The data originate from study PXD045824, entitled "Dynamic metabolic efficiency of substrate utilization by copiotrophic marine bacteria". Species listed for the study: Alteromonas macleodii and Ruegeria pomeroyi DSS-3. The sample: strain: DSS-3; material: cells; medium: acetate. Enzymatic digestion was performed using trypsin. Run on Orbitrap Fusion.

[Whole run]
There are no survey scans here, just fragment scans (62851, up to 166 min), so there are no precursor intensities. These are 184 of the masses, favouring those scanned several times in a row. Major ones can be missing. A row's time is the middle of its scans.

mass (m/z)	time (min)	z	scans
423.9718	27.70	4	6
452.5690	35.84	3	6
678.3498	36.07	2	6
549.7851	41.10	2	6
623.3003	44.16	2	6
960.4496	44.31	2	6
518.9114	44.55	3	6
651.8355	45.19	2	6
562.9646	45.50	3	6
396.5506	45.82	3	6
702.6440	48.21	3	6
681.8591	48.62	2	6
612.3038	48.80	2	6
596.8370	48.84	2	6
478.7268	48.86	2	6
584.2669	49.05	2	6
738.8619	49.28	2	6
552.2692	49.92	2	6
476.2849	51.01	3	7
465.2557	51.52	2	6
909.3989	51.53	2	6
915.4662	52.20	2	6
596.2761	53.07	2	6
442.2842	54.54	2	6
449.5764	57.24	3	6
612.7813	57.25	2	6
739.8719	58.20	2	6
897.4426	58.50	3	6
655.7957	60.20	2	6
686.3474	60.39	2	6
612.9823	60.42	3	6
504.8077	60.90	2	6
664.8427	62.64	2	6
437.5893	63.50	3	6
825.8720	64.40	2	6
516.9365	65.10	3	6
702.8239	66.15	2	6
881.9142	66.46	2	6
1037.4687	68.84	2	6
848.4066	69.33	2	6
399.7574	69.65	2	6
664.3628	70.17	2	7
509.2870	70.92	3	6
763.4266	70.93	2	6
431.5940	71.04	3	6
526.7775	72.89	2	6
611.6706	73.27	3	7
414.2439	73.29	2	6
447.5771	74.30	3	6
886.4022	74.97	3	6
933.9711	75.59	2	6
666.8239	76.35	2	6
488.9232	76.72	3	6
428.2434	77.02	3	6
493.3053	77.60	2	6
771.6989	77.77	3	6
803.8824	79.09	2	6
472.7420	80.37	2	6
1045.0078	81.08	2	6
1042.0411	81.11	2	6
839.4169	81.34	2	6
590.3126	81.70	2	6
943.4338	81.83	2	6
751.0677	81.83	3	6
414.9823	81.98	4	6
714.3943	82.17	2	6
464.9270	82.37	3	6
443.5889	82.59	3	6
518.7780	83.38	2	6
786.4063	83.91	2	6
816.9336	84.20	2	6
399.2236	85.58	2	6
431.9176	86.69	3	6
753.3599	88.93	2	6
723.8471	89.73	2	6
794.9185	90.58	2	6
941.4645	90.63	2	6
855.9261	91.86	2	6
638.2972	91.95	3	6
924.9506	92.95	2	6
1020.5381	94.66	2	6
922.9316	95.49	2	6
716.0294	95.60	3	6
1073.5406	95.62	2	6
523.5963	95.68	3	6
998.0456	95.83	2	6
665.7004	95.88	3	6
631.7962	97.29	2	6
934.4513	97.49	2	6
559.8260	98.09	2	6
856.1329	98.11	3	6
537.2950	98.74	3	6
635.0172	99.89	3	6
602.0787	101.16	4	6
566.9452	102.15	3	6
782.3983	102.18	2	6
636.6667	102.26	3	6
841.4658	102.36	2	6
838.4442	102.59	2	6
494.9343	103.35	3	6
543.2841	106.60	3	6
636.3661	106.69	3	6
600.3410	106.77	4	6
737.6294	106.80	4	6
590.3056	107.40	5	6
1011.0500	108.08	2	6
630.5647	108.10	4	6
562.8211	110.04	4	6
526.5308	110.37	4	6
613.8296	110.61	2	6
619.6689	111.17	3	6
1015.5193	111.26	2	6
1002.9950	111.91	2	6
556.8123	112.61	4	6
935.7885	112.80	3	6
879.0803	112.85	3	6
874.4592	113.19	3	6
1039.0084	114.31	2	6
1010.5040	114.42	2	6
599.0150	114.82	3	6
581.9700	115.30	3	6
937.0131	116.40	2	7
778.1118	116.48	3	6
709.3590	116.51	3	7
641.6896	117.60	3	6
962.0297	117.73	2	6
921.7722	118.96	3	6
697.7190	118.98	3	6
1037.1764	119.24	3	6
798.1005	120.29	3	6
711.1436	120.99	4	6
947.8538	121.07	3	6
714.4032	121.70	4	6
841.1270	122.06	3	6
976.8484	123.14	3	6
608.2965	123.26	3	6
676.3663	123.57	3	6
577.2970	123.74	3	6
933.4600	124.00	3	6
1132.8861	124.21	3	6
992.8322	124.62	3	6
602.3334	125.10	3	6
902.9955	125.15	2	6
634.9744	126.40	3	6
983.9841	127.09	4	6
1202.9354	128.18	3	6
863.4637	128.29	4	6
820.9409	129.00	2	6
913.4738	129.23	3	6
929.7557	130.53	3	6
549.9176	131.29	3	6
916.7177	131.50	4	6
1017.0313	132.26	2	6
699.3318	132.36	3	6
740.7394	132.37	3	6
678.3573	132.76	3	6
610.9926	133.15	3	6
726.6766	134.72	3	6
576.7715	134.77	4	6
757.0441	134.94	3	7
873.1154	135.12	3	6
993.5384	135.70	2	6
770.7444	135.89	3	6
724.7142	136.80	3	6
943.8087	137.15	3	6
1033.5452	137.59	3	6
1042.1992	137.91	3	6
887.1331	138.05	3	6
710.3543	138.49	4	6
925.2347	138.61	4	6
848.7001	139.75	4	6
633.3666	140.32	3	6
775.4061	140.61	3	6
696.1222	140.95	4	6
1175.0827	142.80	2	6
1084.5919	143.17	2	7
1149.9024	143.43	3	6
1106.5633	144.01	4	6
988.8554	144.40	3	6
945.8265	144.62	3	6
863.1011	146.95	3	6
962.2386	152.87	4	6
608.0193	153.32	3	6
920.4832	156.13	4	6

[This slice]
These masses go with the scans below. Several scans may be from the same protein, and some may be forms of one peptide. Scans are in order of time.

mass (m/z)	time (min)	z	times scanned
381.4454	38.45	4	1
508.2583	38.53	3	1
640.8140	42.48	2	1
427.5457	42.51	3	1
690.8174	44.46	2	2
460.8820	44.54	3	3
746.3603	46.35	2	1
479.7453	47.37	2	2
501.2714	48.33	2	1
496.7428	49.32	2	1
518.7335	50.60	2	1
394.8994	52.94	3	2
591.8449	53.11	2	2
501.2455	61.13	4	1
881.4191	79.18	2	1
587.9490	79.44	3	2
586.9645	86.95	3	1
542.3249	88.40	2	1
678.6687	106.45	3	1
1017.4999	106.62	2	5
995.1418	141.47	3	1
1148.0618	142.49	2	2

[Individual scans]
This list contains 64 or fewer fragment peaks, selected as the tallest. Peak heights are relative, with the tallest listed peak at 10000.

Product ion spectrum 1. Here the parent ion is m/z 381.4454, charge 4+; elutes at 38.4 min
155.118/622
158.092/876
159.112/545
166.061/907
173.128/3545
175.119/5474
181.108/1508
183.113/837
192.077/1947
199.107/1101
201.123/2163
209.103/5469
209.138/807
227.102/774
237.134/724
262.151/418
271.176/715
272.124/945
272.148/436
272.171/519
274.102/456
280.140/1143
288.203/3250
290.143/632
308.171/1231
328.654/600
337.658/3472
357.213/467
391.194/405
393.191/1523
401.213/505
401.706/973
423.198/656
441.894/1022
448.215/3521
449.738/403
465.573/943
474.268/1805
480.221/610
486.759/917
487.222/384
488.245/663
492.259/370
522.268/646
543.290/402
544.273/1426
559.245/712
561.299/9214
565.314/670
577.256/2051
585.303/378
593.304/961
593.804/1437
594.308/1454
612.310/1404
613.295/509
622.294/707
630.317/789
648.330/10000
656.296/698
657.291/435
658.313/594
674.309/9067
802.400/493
Candidate sequences:
1. GAAHVDGLKPEGTDR | 0.99
Source protein: Phytanoyl-CoA dioxygenase (SPO2353, Q5LQX9)
Fragment annotation: {"175.119": "y1", "290.143": "y2", "391.194": "y3", "448.215": "y4", "577.256": "y5", "674.309": "y6", "337.658": "y6 2+", "802.400": "y7", "401.706": "y7 2+", "486.759": "y9 2+", "544.273": "y10 2+", "593.804": "y11 2+", "441.894": "y12 3+", "465.573": "y13 3+", "158.092": "y1-NH3", "559.245": "y5-H2O", "656.296": "y6-H2O", "328.654": "y6-H2O 2+", "393.191": "y7-NH3 2+", "449.738": "y8-NH3 2+", "272.124": "internal-VDG", "274.102": "internal-GTD", "280.140": "internal-AAH", "308.171": "internal-AHV", "423.198": "internal-AHVD", "594.308": "y11 2+ isotope"}

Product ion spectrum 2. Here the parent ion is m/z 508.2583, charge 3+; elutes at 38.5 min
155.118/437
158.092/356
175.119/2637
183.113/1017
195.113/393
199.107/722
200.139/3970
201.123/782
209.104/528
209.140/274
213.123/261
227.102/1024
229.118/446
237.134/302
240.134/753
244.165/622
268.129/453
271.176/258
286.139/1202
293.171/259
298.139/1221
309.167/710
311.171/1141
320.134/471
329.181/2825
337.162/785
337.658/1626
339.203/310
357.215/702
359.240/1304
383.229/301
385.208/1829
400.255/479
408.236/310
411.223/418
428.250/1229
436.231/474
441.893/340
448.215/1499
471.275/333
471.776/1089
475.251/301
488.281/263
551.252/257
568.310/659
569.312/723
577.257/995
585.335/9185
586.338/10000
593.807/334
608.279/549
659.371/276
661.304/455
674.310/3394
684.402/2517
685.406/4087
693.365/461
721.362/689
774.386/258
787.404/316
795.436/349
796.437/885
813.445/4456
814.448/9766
Same neutral mass as scan 1, at another charge and at about the same time. Shared peaks include scan 1's y1, y4, y5, y6, y6 2+, y11 2+ and y12 3+.
Candidate sequences:
1. GAAHVDGLKPEGTDR | 0.99
Source protein: Phytanoyl-CoA dioxygenase (SPO2353, Q5LQX9)
Fragment annotation: {"175.119": "y1", "448.215": "y4", "577.257": "y5", "674.310": "y6", "337.658": "y6 2+", "593.807": "y11 2+", "441.893": "y12 3+", "337.162": "b4", "436.231": "b5", "551.252": "b6", "608.279": "b7", "721.362": "b8", "158.092": "y1-NH3", "309.167": "a4", "408.236": "a5", "693.365": "a8"}
Looks chimeric with: AKEVPEAIR (2+), giving b2 200.139, b3 329.181, y3 359.240, b4 428.250, y4 488.281, y5 585.335, y6 684.402, y7 813.445

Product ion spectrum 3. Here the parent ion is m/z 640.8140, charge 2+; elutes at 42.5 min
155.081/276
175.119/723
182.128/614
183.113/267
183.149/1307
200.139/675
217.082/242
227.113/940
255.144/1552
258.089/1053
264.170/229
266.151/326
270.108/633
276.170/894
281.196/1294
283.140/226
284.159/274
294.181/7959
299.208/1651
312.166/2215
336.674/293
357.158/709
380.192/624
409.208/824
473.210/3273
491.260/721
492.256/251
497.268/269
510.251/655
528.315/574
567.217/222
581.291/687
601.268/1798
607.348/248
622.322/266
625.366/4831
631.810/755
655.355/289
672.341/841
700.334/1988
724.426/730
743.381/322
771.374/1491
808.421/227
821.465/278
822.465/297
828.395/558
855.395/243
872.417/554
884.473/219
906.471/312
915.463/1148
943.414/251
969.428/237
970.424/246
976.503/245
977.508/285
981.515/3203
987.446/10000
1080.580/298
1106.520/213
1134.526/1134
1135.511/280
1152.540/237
Candidate sequences:
1. SRNDQVATDFK | 0.99
Source protein: Argininosuccinate lyase (argH, Q5LXC0)
Fragment annotation: {"294.181": "y2", "409.208": "y3", "510.251": "y4", "581.291": "y5", "808.421": "y7", "473.210": "b4", "601.268": "b5", "700.334": "b6", "771.374": "b7", "872.417": "b8", "987.446": "b9", "1134.526": "b10", "276.170": "y2-H2O", "227.113": "b2-NH3", "855.395": "b8-NH3", "969.428": "b9-H2O", "970.424": "b9-NH3", "672.341": "a6", "743.381": "a7", "1106.520": "a10", "631.810": "parent-H2O 2+", "217.082": "internal-TD"}
Looks chimeric with: KAVPC[+57.0215]VPPGQVK (2+), giving b2 200.139, b3 299.208, y5 528.315, y6 625.366, b6 655.355, y9 981.515, y10 1080.580

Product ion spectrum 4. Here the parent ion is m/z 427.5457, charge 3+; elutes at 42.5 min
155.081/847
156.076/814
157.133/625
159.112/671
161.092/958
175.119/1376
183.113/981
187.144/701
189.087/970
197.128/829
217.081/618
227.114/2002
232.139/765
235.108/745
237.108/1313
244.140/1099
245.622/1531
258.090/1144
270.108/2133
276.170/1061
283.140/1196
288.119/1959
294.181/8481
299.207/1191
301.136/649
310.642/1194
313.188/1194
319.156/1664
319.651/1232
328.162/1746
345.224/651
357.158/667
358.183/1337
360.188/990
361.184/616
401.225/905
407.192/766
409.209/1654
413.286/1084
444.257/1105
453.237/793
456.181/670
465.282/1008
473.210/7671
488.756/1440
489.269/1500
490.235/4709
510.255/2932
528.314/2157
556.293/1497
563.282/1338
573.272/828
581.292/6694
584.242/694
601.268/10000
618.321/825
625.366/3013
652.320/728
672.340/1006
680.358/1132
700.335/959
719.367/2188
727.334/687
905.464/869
Same neutral mass as scan 3, in a different charge state and at about the same time. Shared peaks include scan 3's b4, b5, b6, y2, y3, y4 and y5.
Candidate sequences:
1. SRNDQVATDFK | 0.99
Source protein: Argininosuccinate lyase (argH, Q5LXC0)
Fragment annotation: {"294.181": "y2", "409.209": "y3", "510.255": "y4", "581.292": "y5", "680.358": "y6", "244.140": "b2", "358.183": "b3", "473.210": "b4", "237.108": "b4 2+", "601.268": "b5", "301.136": "b5 2+", "700.335": "b6", "276.170": "y2-H2O", "563.282": "y5-H2O", "227.114": "b2-NH3", "456.181": "b4-NH3", "584.242": "b5-NH3", "573.272": "a5", "672.340": "a6", "217.081": "internal-TD", "270.108": "internal-ATD-H2O", "288.119": "internal-ATD"}
Looks chimeric with: STIASVTEKEGR (3+), giving y1 175.119, b2 189.087, y2 232.139, y3 361.184, y5 618.321, y6 719.367, y8 905.464

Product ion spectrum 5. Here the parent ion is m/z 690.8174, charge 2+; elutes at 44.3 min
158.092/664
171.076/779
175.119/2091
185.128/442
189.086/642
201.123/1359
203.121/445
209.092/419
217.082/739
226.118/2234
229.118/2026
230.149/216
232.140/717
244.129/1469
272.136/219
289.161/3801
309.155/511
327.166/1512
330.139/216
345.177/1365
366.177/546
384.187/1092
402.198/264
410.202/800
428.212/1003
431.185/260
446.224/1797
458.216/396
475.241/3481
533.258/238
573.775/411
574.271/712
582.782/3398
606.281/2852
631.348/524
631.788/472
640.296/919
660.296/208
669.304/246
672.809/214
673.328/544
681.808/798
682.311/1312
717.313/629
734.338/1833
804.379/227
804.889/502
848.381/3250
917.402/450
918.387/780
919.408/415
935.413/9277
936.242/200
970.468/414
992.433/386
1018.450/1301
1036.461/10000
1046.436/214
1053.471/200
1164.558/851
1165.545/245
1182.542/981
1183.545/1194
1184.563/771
Candidate sequences:
1. TDKTSNQMWGGR | 0.99
Source protein: Argininosuccinate lyase (argH, Q5LXC0)
Fragment annotation: {"175.119": "y1", "232.140": "y2", "289.161": "y3", "475.241": "y4", "606.281": "y5", "734.338": "y6", "848.381": "y7", "935.413": "y8", "1036.461": "y9", "1164.558": "y10", "582.782": "y10 2+", "640.296": "y11 2+", "217.082": "b2", "345.177": "b3", "446.224": "b4", "533.258": "b5", "158.092": "y1-NH3", "272.136": "y3-NH3", "458.216": "y4-NH3", "717.313": "y6-NH3", "917.402": "y8-H2O", "918.387": "y8-NH3", "1018.450": "y9-H2O", "573.775": "y10-H2O 2+", "574.271": "y10-NH3 2+", "631.788": "y11-NH3 2+", "327.166": "b3-H2O", "428.212": "b4-H2O", "189.086": "a2", "681.808": "parent-H2O 2+", "682.311": "parent-NH3 2+", "230.149": "internal-KT", "244.129": "internal-DK", "330.139": "internal-SNQ", "431.185": "internal-TSNQ"}

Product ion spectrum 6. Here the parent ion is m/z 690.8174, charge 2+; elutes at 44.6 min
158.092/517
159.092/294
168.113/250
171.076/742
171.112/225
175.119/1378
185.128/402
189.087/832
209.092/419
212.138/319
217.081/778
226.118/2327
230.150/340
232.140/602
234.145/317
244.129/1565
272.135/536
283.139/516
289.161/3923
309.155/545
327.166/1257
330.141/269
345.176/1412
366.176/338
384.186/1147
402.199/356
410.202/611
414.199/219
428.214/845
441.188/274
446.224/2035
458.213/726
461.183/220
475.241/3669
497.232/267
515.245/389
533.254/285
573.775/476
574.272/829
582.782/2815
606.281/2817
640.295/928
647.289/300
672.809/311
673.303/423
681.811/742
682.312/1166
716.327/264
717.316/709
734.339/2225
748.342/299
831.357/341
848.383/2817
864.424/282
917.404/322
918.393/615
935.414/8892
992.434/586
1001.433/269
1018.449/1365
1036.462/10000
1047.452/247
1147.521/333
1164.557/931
Same precursor as scan 5 and at about the same time. Shared peaks include that scan's y5, y6, y7, y8, y9, y10, y10 2+ and y11 2+.
Candidate sequences:
1. TDKTSNQMWGGR | 0.99
Source protein: Argininosuccinate lyase (argH, Q5LXC0)
Fragment annotation: {"175.119": "y1", "232.140": "y2", "289.161": "y3", "475.241": "y4", "606.281": "y5", "734.339": "y6", "848.383": "y7", "935.414": "y8", "1036.462": "y9", "1164.557": "y10", "582.782": "y10 2+", "640.295": "y11 2+", "217.081": "b2", "345.176": "b3", "446.224": "b4", "533.254": "b5", "158.092": "y1-NH3", "272.135": "y3-NH3", "458.213": "y4-NH3", "717.316": "y6-NH3", "831.357": "y7-NH3", "917.404": "y8-H2O", "918.393": "y8-NH3", "1018.449": "y9-H2O", "1147.521": "y10-NH3", "573.775": "y10-H2O 2+", "574.272": "y10-NH3 2+", "327.166": "b3-H2O", "428.214": "b4-H2O", "515.245": "b5-H2O", "189.087": "a2", "681.811": "parent-H2O 2+", "682.312": "parent-NH3 2+", "212.138": "internal-KT-H2O", "230.150": "internal-KT", "244.129": "internal-DK", "330.141": "internal-SNQ", "461.183": "internal-SNQM", "159.092": "Imm-W"}

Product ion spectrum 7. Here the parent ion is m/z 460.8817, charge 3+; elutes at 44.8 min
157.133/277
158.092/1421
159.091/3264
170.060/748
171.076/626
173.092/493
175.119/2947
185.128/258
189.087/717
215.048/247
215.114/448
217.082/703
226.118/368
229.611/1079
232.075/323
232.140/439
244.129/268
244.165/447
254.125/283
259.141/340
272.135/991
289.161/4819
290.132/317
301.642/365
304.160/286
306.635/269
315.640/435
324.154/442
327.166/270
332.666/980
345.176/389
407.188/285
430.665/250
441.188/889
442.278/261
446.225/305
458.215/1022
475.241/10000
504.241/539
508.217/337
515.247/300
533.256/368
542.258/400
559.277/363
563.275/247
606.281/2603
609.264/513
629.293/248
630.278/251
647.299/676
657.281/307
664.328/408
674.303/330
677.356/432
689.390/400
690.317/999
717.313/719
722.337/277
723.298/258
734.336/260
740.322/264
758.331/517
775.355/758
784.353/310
The same neutral mass as scan 5, at another charge and at about the same time. Recurring here: that scan's b4, b5, y1, y2, y3, y4, y5 and y6.
Candidate sequences:
1. TDKTSNQMWGGR | 0.99
Source protein: Argininosuccinate lyase (argH, Q5LXC0)
Fragment annotation: {"175.119": "y1", "232.140": "y2", "289.161": "y3", "475.241": "y4", "606.281": "y5", "734.336": "y6", "217.082": "b2", "345.176": "b3", "173.092": "b3 2+", "446.225": "b4", "533.256": "b5", "647.299": "b6", "324.154": "b6 2+", "775.355": "b7", "158.092": "y1-NH3", "215.114": "y2-NH3", "272.135": "y3-NH3", "458.215": "y4-NH3", "229.611": "y4-NH3 2+", "717.313": "y6-NH3", "327.166": "b3-H2O", "515.247": "b5-H2O", "629.293": "b6-H2O", "630.278": "b6-NH3", "315.640": "b6-NH3 2+", "758.331": "b7-NH3", "189.087": "a2", "244.129": "internal-DK", "159.091": "Imm-W"}

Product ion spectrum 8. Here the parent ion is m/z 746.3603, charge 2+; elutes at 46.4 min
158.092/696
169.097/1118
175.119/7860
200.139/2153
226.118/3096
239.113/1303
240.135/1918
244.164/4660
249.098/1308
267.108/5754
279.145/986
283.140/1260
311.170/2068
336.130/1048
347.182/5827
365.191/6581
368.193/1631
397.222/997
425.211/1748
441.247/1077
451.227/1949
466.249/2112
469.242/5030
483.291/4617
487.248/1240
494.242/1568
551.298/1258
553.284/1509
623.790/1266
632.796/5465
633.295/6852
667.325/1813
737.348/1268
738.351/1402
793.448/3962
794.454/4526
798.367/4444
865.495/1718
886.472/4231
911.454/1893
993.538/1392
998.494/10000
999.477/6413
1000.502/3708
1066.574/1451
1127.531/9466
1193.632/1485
Candidate sequences:
1. NLHESLMNSPGHR | 0.99
Source protein: PaxA, putative (SPO0227, Q5LX13)
Fragment annotation: {"175.119": "y1", "466.249": "y4", "553.284": "y5", "667.325": "y6", "798.367": "y7", "911.454": "y8", "998.494": "y9", "1127.531": "y10", "632.796": "y11 2+", "365.191": "b3", "494.242": "b4", "158.092": "y1-NH3", "623.790": "y11-H2O 2+", "347.182": "b3-H2O", "200.139": "a2", "737.348": "parent-H2O 2+", "239.113": "internal-HE-CO", "249.098": "internal-HE-H2O", "267.108": "internal-HE", "633.295": "y11 2+ isotope"}

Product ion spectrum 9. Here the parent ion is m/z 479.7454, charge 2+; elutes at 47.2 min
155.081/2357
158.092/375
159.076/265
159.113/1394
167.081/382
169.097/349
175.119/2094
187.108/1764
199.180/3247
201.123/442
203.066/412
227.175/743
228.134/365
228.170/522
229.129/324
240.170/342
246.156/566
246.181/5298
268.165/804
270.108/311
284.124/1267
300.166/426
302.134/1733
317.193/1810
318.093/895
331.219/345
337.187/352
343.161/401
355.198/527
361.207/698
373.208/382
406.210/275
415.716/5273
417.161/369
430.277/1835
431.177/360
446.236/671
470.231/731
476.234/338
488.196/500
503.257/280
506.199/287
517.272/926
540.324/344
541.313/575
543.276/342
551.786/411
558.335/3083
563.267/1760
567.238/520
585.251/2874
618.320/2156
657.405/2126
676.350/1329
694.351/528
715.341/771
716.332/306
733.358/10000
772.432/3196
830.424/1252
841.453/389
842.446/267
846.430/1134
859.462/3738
Candidate sequences:
1. GAPGLSDDVK | 0.99
Source protein: PaxA, putative (SPO0227, Q5LX13)
Fragment annotation: {"246.181": "y2", "361.207": "y3", "476.234": "y4", "563.267": "y5", "676.350": "y6", "830.424": "y8", "415.716": "y8 2+", "228.170": "y2-H2O", "268.165": "internal-PGL", "318.093": "internal-SDD", "355.198": "internal-PGLS", "417.161": "internal-SDDV", "431.177": "internal-LSDD", "585.251": "internal-PGLSDD"}
Looks chimeric with: VSDVQLAAR (2+), giving y1 175.119, b2 187.108, y2 246.156, b3 302.134, y3 317.193, y4 430.277, y5 558.335, y6 657.405, y7 772.432, y8 859.462

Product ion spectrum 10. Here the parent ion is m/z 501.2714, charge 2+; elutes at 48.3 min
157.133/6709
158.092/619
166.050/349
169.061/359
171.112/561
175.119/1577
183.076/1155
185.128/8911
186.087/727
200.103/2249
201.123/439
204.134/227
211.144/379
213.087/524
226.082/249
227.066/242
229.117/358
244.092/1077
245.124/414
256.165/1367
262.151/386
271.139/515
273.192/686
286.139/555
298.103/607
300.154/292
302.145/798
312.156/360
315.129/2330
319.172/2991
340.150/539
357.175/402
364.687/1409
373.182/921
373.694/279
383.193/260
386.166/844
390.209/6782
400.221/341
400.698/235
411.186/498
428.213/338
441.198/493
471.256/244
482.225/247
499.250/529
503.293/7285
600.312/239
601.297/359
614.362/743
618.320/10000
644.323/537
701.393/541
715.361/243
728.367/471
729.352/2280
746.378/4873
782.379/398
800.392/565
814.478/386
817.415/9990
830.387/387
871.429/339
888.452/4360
Candidate sequences:
1. LAAQDIAGSR | 0.99
Source protein: Argininosuccinate lyase (argH, Q5LXC0)
Fragment annotation: {"175.119": "y1", "262.151": "y2", "319.172": "y3", "390.209": "y4", "503.293": "y5", "618.320": "y6", "746.378": "y7", "373.694": "y7 2+", "817.415": "y8", "888.452": "y9", "185.128": "b2", "256.165": "b3", "499.250": "b5", "158.092": "y1-NH3", "245.124": "y2-NH3", "302.145": "y3-NH3", "373.182": "y4-NH3", "600.312": "y6-H2O", "601.297": "y6-NH3", "728.367": "y7-H2O", "729.352": "y7-NH3", "364.687": "y7-H2O 2+", "800.392": "y8-NH3", "400.698": "y8-NH3 2+", "871.429": "y9-NH3", "482.225": "b5-NH3", "157.133": "a2", "471.256": "a5", "200.103": "internal-AQ", "201.123": "internal-DI-CO", "229.117": "internal-DI", "244.092": "internal-QD", "271.139": "internal-AAQ", "300.154": "internal-DIA", "315.129": "internal-AQD", "386.166": "internal-AAQD", "428.213": "internal-AQDI"}
Looks chimeric with: AVDAPDIDKG (2+), giving b2 171.112, y2 204.134, b3 286.139, b4 357.175, y6 644.323, y7 715.361, y8 830.387

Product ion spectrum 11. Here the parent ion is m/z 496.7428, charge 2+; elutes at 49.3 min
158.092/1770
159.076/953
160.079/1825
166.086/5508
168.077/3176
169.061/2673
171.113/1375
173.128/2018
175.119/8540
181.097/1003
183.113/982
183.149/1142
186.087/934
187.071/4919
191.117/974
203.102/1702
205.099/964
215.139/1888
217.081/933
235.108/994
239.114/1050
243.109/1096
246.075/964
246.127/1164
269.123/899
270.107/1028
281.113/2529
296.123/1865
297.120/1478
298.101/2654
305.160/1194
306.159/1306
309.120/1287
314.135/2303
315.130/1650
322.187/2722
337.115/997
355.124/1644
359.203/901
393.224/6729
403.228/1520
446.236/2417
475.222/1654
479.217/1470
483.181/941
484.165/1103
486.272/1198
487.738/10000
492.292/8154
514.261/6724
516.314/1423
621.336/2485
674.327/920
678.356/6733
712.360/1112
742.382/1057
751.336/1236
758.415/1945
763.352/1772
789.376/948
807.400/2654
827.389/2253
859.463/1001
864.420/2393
Candidate sequences:
1. QGEGEVAFR | 0.99
Source protein: Phytanoyl-CoA dioxygenase (SPO2353, Q5LQX9)
Fragment annotation: {"175.119": "y1", "322.187": "y2", "393.224": "y3", "492.292": "y4", "621.336": "y5", "678.356": "y6", "807.400": "y7", "864.420": "y8", "186.087": "b2", "315.130": "b3", "305.160": "y2-NH3", "168.077": "b2-H2O", "169.061": "b2-NH3", "297.120": "b3-H2O", "298.101": "b3-NH3", "355.124": "b4-NH3", "483.181": "b5-H2O", "484.165": "b5-NH3", "158.092": "a2", "487.738": "parent-H2O 2+", "159.076": "internal-GE-CO", "171.113": "internal-VA", "187.071": "internal-GE"}

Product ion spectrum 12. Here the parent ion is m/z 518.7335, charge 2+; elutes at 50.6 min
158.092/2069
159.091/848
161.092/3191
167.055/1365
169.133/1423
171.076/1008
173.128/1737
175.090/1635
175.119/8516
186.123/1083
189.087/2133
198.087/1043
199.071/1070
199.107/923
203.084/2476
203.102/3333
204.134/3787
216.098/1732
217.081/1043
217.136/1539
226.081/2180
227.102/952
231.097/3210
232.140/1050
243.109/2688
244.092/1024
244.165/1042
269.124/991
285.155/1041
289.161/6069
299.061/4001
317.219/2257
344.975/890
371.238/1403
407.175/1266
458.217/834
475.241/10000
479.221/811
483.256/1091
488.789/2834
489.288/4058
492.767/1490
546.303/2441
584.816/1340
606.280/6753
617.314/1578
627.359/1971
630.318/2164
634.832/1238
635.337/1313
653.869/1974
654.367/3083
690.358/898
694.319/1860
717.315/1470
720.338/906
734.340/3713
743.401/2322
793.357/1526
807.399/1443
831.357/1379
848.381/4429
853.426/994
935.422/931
Compared with scan 5, the neutral mass is about 344.17 Da lighter. The peaks in common include that scan's y1, y2, y3, y4, y5, y6, y7 and y8. Moved by the same mass: that scan's b5 to 189.087 (b2 here).
Candidate sequences:
1. TSNQMWGGR | 0.99
Source protein: Argininosuccinate lyase (argH, Q5LXC0)
Fragment annotation: {"175.119": "y1", "232.140": "y2", "289.161": "y3", "475.241": "y4", "606.280": "y5", "734.340": "y6", "848.381": "y7", "935.422": "y8", "189.087": "b2", "158.092": "y1-NH3", "458.217": "y4-NH3", "717.315": "y6-NH3", "831.357": "y7-NH3", "171.076": "b2-H2O", "161.092": "a2", "159.091": "Imm-W"}

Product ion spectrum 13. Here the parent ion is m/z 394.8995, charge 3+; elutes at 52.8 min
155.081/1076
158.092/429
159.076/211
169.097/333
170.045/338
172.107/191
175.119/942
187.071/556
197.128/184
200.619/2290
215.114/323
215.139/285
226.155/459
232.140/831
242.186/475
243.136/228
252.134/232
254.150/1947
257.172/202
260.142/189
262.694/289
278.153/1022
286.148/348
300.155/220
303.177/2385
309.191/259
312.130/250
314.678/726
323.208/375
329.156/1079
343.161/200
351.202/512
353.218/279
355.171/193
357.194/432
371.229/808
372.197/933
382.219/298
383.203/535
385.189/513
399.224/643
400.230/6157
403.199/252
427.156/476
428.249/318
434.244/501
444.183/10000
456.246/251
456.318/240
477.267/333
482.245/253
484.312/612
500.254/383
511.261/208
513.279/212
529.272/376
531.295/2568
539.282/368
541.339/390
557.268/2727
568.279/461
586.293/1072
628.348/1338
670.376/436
Candidate sequences:
1. LKEIIGEPAGR | 0.99
Source protein: Argininosuccinate lyase (argH, Q5LXC0)
Fragment annotation: {"175.119": "y1", "232.140": "y2", "303.177": "y3", "400.230": "y4", "200.619": "y4 2+", "529.272": "y5", "586.293": "y6", "242.186": "b2", "371.229": "b3", "484.312": "b4", "158.092": "y1-NH3", "215.114": "y2-NH3", "286.148": "y3-NH3", "382.219": "y4-H2O", "383.203": "y4-NH3", "511.261": "y5-H2O", "568.279": "y6-H2O", "353.218": "b3-H2O", "456.318": "a4", "300.155": "internal-IGE"}

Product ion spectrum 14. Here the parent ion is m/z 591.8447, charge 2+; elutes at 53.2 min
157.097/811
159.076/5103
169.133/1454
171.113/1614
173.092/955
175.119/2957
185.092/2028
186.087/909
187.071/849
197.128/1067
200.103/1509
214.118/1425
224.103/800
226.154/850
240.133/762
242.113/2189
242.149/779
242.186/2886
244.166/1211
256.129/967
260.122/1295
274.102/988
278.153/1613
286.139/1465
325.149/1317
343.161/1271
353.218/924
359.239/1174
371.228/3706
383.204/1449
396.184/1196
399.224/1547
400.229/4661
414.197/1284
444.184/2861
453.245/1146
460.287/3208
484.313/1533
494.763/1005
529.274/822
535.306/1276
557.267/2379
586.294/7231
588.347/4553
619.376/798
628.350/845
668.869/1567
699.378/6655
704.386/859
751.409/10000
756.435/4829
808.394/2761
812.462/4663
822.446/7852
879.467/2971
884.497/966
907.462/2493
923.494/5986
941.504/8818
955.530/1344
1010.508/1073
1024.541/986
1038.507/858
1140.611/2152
The same neutral mass as scan 13, at another charge and at about the same time. Shared peaks include scan 13's b2, b3, b4, y1, y4, y5 and y6.
Candidate sequences:
1. LKEIIGEPAGR | 0.99
Source protein: Argininosuccinate lyase (argH, Q5LXC0)
Fragment annotation: {"175.119": "y1", "400.229": "y4", "529.274": "y5", "586.294": "y6", "699.378": "y7", "812.462": "y8", "941.504": "y9", "535.306": "y10 2+", "242.186": "b2", "371.228": "b3", "484.313": "b4", "383.204": "y4-NH3", "923.494": "y9-H2O", "353.218": "b3-H2O"}
Looks chimeric with: RGDDLPPGVMK (2+), giving y2 278.153, b4 444.184, b5 557.267, y6 628.350, b8 808.394, b9 907.462, b10 1038.507

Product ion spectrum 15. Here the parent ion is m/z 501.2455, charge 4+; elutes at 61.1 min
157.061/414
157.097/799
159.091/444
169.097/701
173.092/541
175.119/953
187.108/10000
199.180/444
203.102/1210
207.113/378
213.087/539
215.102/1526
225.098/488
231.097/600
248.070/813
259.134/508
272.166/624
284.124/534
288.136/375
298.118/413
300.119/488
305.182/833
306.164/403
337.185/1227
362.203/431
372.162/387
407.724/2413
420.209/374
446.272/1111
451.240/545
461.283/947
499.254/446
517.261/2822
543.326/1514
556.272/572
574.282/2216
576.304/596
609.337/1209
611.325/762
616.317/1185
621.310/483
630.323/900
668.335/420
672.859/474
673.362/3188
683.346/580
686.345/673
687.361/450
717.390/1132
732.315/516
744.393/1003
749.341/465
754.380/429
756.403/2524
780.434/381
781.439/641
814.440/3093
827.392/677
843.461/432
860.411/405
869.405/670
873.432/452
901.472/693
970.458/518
Candidate sequences:
1. DVFSHTGVNGSSPGDRIEK | 0.60
Source protein: PaxA, putative (SPO0227, Q5LX13), if the peptide is right
Fragment annotation: {"717.390": "y6", "814.440": "y7", "407.724": "y7 2+", "901.472": "y8", "451.240": "y8 2+", "215.102": "b2", "621.310": "y12-NH3 2+", "187.108": "a2", "668.335": "internal-PGDRIE"}

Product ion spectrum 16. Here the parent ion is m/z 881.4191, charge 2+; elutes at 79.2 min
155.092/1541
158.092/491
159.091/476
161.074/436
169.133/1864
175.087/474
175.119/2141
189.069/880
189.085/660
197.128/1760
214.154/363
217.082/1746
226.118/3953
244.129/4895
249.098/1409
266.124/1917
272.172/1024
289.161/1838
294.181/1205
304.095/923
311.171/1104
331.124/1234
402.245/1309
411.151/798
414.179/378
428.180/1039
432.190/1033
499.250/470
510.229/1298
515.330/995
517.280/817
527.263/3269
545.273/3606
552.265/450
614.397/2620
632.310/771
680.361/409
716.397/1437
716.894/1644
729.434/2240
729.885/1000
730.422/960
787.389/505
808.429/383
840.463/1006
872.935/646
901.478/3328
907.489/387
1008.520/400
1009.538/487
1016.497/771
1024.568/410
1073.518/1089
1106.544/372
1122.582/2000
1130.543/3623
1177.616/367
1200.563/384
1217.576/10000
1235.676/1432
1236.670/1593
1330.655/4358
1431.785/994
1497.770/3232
Candidate sequences:
1. GMDKLSGGDGDDVLLGGR | 0.90
Source protein: PaxA, putative (SPO0227, Q5LX13)
Fragment annotation: {"175.119": "y1", "289.161": "y3", "402.245": "y4", "515.330": "y5", "614.397": "y6", "901.478": "y9", "1016.497": "y10", "1073.518": "y11", "1130.543": "y12", "1217.576": "y13", "1330.655": "y14", "729.885": "y15 2+", "787.389": "y16 2+", "189.069": "b2", "304.095": "b3", "432.190": "b4", "545.273": "b5", "632.310": "b6", "158.092": "y1-NH3", "414.179": "b4-H2O", "527.263": "b5-H2O", "161.074": "a2", "517.280": "a5", "244.129": "internal-DK"}

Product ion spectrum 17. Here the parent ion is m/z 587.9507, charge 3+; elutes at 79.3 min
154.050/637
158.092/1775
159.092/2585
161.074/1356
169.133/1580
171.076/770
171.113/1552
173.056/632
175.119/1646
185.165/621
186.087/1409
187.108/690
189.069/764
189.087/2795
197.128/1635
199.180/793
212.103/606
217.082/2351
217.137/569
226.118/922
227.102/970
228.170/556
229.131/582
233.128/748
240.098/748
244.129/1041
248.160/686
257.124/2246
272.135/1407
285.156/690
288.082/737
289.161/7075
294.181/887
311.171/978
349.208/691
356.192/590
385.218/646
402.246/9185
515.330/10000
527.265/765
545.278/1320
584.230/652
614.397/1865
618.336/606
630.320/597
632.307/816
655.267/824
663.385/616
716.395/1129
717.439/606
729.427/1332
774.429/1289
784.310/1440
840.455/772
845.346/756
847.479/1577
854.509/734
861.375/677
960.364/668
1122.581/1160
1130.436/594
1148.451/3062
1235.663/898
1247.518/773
The same neutral mass as scan 16, in a different charge state and at about the same time. The peaks in common include scan 16's b2, b5, b6, y1, y3, y4, y5 and y6.
Candidate sequences:
1. GMDKLSGGDGDDVLLGGR | 0.99
Source protein: PaxA, putative (SPO0227, Q5LX13)
Fragment annotation: {"175.119": "y1", "289.161": "y3", "402.246": "y4", "515.330": "y5", "614.397": "y6", "729.427": "y7", "189.069": "b2", "545.278": "b5", "632.307": "b6", "861.375": "b9", "1148.451": "b12", "1247.518": "b13", "158.092": "y1-NH3", "272.135": "y3-NH3", "385.218": "y4-NH3", "527.265": "b5-H2O", "1130.436": "b12-H2O", "161.074": "a2", "173.056": "internal-GD", "244.129": "internal-DK", "288.082": "internal-DGD"}
Looks chimeric with: AVNAAVKPEIDSGKLHALALTTK (4+), giving b2 171.113, y2 248.160, b3 285.156, y3 349.208, b4 356.192, y8 854.509

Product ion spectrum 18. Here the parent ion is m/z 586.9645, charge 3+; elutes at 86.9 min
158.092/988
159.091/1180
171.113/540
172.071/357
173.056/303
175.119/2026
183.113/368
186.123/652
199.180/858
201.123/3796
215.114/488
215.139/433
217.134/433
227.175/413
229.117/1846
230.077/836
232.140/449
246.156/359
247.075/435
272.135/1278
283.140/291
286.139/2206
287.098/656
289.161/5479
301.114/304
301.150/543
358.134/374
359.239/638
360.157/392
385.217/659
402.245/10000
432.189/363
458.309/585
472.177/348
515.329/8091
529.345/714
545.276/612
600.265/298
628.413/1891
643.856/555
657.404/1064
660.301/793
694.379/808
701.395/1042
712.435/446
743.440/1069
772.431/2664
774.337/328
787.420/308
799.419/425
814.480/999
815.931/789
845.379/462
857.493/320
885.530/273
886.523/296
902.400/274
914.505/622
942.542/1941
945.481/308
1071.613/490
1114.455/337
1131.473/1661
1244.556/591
Candidate sequences:
1. GKDMLDGGAGNDLLIGGR | 0.99
Source protein: PaxA, putative (SPO0227, Q5LX13)
Fragment annotation: {"175.119": "y1", "232.140": "y2", "289.161": "y3", "402.245": "y4", "515.329": "y5", "628.413": "y6", "743.440": "y7", "914.505": "y9", "186.123": "b2", "301.150": "b3", "432.189": "b4", "545.276": "b5", "660.301": "b6", "774.337": "b8", "845.379": "b9", "902.400": "b10", "1131.473": "b12", "1244.556": "b13", "158.092": "y1-NH3", "215.114": "y2-NH3", "272.135": "y3-NH3", "385.217": "y4-NH3", "283.140": "b3-H2O", "1114.455": "b12-NH3", "171.113": "internal-IG", "172.071": "internal-GN", "173.056": "internal-DG", "199.180": "internal-LL-CO", "227.175": "internal-LL", "230.077": "internal-ND", "247.075": "internal-DM", "287.098": "internal-GND", "301.114": "internal-DGGA", "358.134": "internal-AGND", "360.157": "internal-DML"}
Looks chimeric with: DLGIDQAVLAR (2+), giving b2 229.117, y2 246.156, b3 286.139, y3 359.239, y4 458.309, y5 529.345, y6 657.404, y7 772.431, y9 942.542

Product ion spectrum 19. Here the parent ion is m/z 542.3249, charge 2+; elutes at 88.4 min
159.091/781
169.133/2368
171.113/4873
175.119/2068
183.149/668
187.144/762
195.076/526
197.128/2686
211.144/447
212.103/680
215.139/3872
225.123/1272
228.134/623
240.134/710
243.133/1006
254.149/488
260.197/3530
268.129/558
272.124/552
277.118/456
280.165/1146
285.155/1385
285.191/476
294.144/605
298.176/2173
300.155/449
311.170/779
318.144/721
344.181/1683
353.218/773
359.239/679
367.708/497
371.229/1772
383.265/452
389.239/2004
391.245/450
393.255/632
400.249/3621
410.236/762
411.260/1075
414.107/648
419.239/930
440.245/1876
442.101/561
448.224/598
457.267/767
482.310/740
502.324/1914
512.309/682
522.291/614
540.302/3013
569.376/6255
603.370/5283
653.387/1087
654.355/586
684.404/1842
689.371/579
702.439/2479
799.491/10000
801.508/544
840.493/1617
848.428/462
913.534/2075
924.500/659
Candidate sequences:
1. GLNPVTLELK | 0.99
Source protein: PaxA, putative (SPO0227, Q5LX13)
Fragment annotation: {"260.197": "y2", "389.239": "y3", "502.324": "y4", "603.370": "y5", "702.439": "y6", "799.491": "y7", "400.249": "y7 2+", "913.534": "y8", "457.267": "y8 2+", "171.113": "b2", "285.155": "b3", "371.229": "y3-H2O", "391.245": "y7-H2O 2+", "268.129": "b3-NH3", "169.133": "internal-PV-CO", "187.144": "internal-TL-CO", "197.128": "internal-PV", "212.103": "internal-NP", "215.139": "internal-TL", "228.134": "internal-LN", "280.165": "internal-PVT-H2O", "298.176": "internal-PVT", "311.170": "internal-NPV", "344.181": "internal-TLE", "411.260": "internal-PVTL", "540.302": "internal-PVTLE", "653.387": "internal-PVTLEL"}
Looks chimeric with: ELGVDPIALR (2+), giving y1 175.119, b2 243.133, b3 300.155, y3 359.239, y5 569.376, y6 684.404, y8 840.493

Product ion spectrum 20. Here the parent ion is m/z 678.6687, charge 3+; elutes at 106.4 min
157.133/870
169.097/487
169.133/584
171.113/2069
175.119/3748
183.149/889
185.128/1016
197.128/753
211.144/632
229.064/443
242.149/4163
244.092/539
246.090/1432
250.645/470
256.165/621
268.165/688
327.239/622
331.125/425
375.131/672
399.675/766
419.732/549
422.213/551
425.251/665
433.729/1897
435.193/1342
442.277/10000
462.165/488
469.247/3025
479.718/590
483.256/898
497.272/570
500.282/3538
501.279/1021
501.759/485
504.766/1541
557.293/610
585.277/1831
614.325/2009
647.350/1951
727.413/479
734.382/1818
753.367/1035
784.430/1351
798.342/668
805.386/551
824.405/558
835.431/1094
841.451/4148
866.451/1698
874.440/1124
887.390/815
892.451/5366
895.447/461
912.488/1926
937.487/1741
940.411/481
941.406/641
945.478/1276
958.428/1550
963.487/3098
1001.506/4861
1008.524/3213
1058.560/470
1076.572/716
Candidate sequences:
1. MNESPLGSAALAGTSFPIDR | 0.99
Source protein: Argininosuccinate lyase (argH, Q5LXC0)
Fragment annotation: {"175.119": "y1", "500.282": "y4", "250.645": "y4 2+", "647.350": "y5", "734.382": "y6", "835.431": "y7", "892.451": "y8", "963.487": "y9", "1076.572": "y10", "246.090": "b2", "375.131": "b3", "462.165": "b4", "887.390": "b9", "958.428": "b10", "483.256": "y4-NH3", "874.440": "y8-H2O", "945.478": "y9-H2O", "1058.560": "y10-H2O", "229.064": "b2-NH3", "798.342": "b8-H2O", "940.411": "b10-H2O", "941.406": "b10-NH3", "242.149": "internal-LAG", "256.165": "internal-AAL", "268.165": "internal-PLG", "331.125": "internal-NES", "497.272": "internal-PLGSAA"}

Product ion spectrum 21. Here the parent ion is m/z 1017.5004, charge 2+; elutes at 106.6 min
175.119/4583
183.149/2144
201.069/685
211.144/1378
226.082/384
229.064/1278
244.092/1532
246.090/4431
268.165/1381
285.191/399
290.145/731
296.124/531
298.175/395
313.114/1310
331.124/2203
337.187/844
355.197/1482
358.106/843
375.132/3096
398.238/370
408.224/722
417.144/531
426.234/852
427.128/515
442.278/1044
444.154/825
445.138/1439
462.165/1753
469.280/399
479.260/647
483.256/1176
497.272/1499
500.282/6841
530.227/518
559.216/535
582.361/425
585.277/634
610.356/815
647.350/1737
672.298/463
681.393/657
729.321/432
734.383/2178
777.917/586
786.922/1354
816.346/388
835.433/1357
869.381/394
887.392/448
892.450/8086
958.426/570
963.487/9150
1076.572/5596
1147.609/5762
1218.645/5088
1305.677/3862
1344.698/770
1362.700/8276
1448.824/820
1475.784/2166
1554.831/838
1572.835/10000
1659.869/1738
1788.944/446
Same neutral mass as scan 20, in a different charge state and at about the same time. The peaks in common include scan 20's y1, y4, y5, y6, y7, y8, y9 and y10.
Candidate sequences:
1. MNESPLGSAALAGTSFPIDR | 0.99
Source protein: Argininosuccinate lyase (argH, Q5LXC0)
Fragment annotation: {"175.119": "y1", "290.145": "y2", "500.282": "y4", "647.350": "y5", "734.383": "y6", "835.433": "y7", "892.450": "y8", "963.487": "y9", "1076.572": "y10", "1147.609": "y11", "1218.645": "y12", "1305.677": "y13", "1362.700": "y14", "1475.784": "y15", "1572.835": "y16", "786.922": "y16 2+", "1659.869": "y17", "246.090": "b2", "375.132": "b3", "462.165": "b4", "559.216": "b5", "672.298": "b6", "729.321": "b7", "816.346": "b8", "887.392": "b9", "958.426": "b10", "483.256": "y4-NH3", "1344.698": "y14-H2O", "1554.831": "y16-H2O", "777.917": "y16-H2O 2+", "229.064": "b2-NH3", "358.106": "b3-NH3", "444.154": "b4-H2O", "445.138": "b4-NH3", "869.381": "b9-H2O", "183.149": "internal-PL-CO", "211.144": "internal-PL", "226.082": "internal-NE-H2O", "244.092": "internal-NE", "268.165": "internal-PLG", "298.175": "internal-SPL", "313.114": "internal-NES-H2O", "331.124": "internal-NES", "355.197": "internal-SPLG", "426.234": "internal-PLGSA", "497.272": "internal-PLGSAA"}

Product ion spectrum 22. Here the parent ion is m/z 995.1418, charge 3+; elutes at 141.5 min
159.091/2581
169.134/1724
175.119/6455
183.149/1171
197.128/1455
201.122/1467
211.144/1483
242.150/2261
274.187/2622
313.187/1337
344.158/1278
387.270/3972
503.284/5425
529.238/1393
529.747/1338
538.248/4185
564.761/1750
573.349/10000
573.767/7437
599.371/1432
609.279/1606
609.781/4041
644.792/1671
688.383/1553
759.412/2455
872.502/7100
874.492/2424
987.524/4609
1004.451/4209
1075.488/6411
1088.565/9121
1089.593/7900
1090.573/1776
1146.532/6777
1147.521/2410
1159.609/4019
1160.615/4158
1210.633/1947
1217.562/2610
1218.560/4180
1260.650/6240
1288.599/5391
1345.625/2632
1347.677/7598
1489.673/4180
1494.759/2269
Candidate sequences:
1. DMTANRDSLAAAAGSGFSTATDLADWLVR | 0.99
Source protein: Argininosuccinate lyase (argH, Q5LXC0)
Fragment annotation: {"175.119": "y1", "274.187": "y2", "387.270": "y3", "573.349": "y4", "688.383": "y5", "759.412": "y6", "872.502": "y7", "987.524": "y8", "1088.565": "y9", "1159.609": "y10", "1260.650": "y11", "1347.677": "y12", "1494.759": "y13", "1090.573": "y22 2+", "1004.451": "b9", "1075.488": "b10", "538.248": "b10 2+", "1146.532": "b11", "573.767": "b11 2+", "1217.562": "b12", "609.279": "b12 2+", "1288.599": "b13", "644.792": "b13 2+", "1345.625": "b14", "1489.673": "b16", "529.238": "b10-H2O 2+", "564.761": "b11-H2O 2+", "201.122": "internal-SL", "159.091": "Imm-W", "1160.615": "y10 isotope"}

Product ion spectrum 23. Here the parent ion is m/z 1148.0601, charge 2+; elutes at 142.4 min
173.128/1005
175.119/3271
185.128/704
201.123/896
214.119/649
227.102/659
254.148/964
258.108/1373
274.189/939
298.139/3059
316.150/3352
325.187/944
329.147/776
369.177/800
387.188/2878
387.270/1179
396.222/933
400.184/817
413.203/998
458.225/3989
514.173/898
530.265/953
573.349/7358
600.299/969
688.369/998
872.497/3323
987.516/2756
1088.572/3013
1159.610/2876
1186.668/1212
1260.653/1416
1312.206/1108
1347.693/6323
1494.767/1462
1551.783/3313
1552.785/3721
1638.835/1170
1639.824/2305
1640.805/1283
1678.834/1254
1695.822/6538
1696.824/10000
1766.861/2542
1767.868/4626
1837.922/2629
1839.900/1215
Relative to scan 22, the neutral mass is about 688.30 Da lighter. Shared peaks include scan 22's y5, y7, y8, y9, y10, y11, y12 and y13. Shifted by that mass: that scan's b9 to 316.150 (b3 here), b10 to 387.188 (b4 here), b11 to 458.225 (b5 here), b13 to 600.299 (b7 here).
Candidate sequences:
1. DSLAAAAGSGFSTATDLADWLVR | 0.99
Source protein: Argininosuccinate lyase (argH, Q5LXC0)
Fragment annotation: {"175.119": "y1", "274.189": "y2", "387.270": "y3", "573.349": "y4", "688.369": "y5", "872.497": "y7", "987.516": "y8", "1088.572": "y9", "1159.610": "y10", "1260.653": "y11", "1347.693": "y12", "1494.767": "y13", "1551.783": "y14", "1638.835": "y15", "1695.822": "y16", "1766.861": "y17", "1837.922": "y18", "316.150": "b3", "387.188": "b4", "458.225": "b5", "600.299": "b7", "1678.834": "y16-NH3", "298.139": "b3-H2O", "369.177": "b4-H2O", "173.128": "internal-SL-CO", "185.128": "internal-LA", "201.123": "internal-SL", "214.119": "internal-AAA", "1552.785": "y14 isotope", "1696.824": "y16 isotope", "1767.868": "y17 isotope"}

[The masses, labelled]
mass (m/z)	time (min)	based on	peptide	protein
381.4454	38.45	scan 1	GAAHVDGLKPEGTDR	Phytanoyl-CoA dioxygenase (Q5LQX9)
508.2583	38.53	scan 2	GAAHVDGLKPEGTDR	Phytanoyl-CoA dioxygenase (Q5LQX9)
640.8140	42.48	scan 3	SRNDQVATDFK	argH
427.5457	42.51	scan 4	SRNDQVATDFK	argH
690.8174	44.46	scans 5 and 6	TDKTSNQMWGGR	argH
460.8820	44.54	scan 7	TDKTSNQMWGGR	argH
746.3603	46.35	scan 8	NLHESLMNSPGHR	PaxA, putative (Q5LX13)
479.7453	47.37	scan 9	GAPGLSDDVK	PaxA, putative (Q5LX13)
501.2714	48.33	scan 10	LAAQDIAGSR	argH
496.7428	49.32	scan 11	QGEGEVAFR	Phytanoyl-CoA dioxygenase (Q5LQX9)
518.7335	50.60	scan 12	TSNQMWGGR	argH
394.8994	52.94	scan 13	LKEIIGEPAGR	argH
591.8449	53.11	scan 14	LKEIIGEPAGR	argH
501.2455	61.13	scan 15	DVFSHTGVNGSSPGDRIEK (uncertain)	PaxA, putative (Q5LX13), if the peptide is right
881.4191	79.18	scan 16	GMDKLSGGDGDDVLLGGR	PaxA, putative (Q5LX13)
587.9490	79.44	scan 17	GMDKLSGGDGDDVLLGGR	PaxA, putative (Q5LX13)
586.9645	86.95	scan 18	GKDMLDGGAGNDLLIGGR	PaxA, putative (Q5LX13)
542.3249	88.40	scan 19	GLNPVTLELK	PaxA, putative (Q5LX13)
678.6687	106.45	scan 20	MNESPLGSAALAGTSFPIDR	argH
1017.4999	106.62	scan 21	MNESPLGSAALAGTSFPIDR	argH
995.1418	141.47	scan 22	DMTANRDSLAAAAGSGFSTATDLADWLVR	argH
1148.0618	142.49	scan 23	DSLAAAAGSGFSTATDLADWLVR	argH

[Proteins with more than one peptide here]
- Scans 1, 2 and 11: 2 peptides of Phytanoyl-CoA dioxygenase (SPO2353, Q5LQX9). These scans cover residues 104-112 and 118-132 of its 261 residues.
- Scans 3, 4, 5, 6, 7, 10, 12, 13, 14, 20, 21, 22 and 23: 8 peptides of Argininosuccinate lyase (argH, Q5LXC0). These scans cover residues 2-13, 35-44, 97-107, 113-123, 195-214 and 353-381 of its 463 residues.
- Scans 8, 9, 16, 17, 18 and 19: 5 peptides of PaxA, putative (SPO0227, Q5LX13). These scans cover residues 23-32, 88-110 and 324-359 of its 456 residues. Scan 15 may belong here too.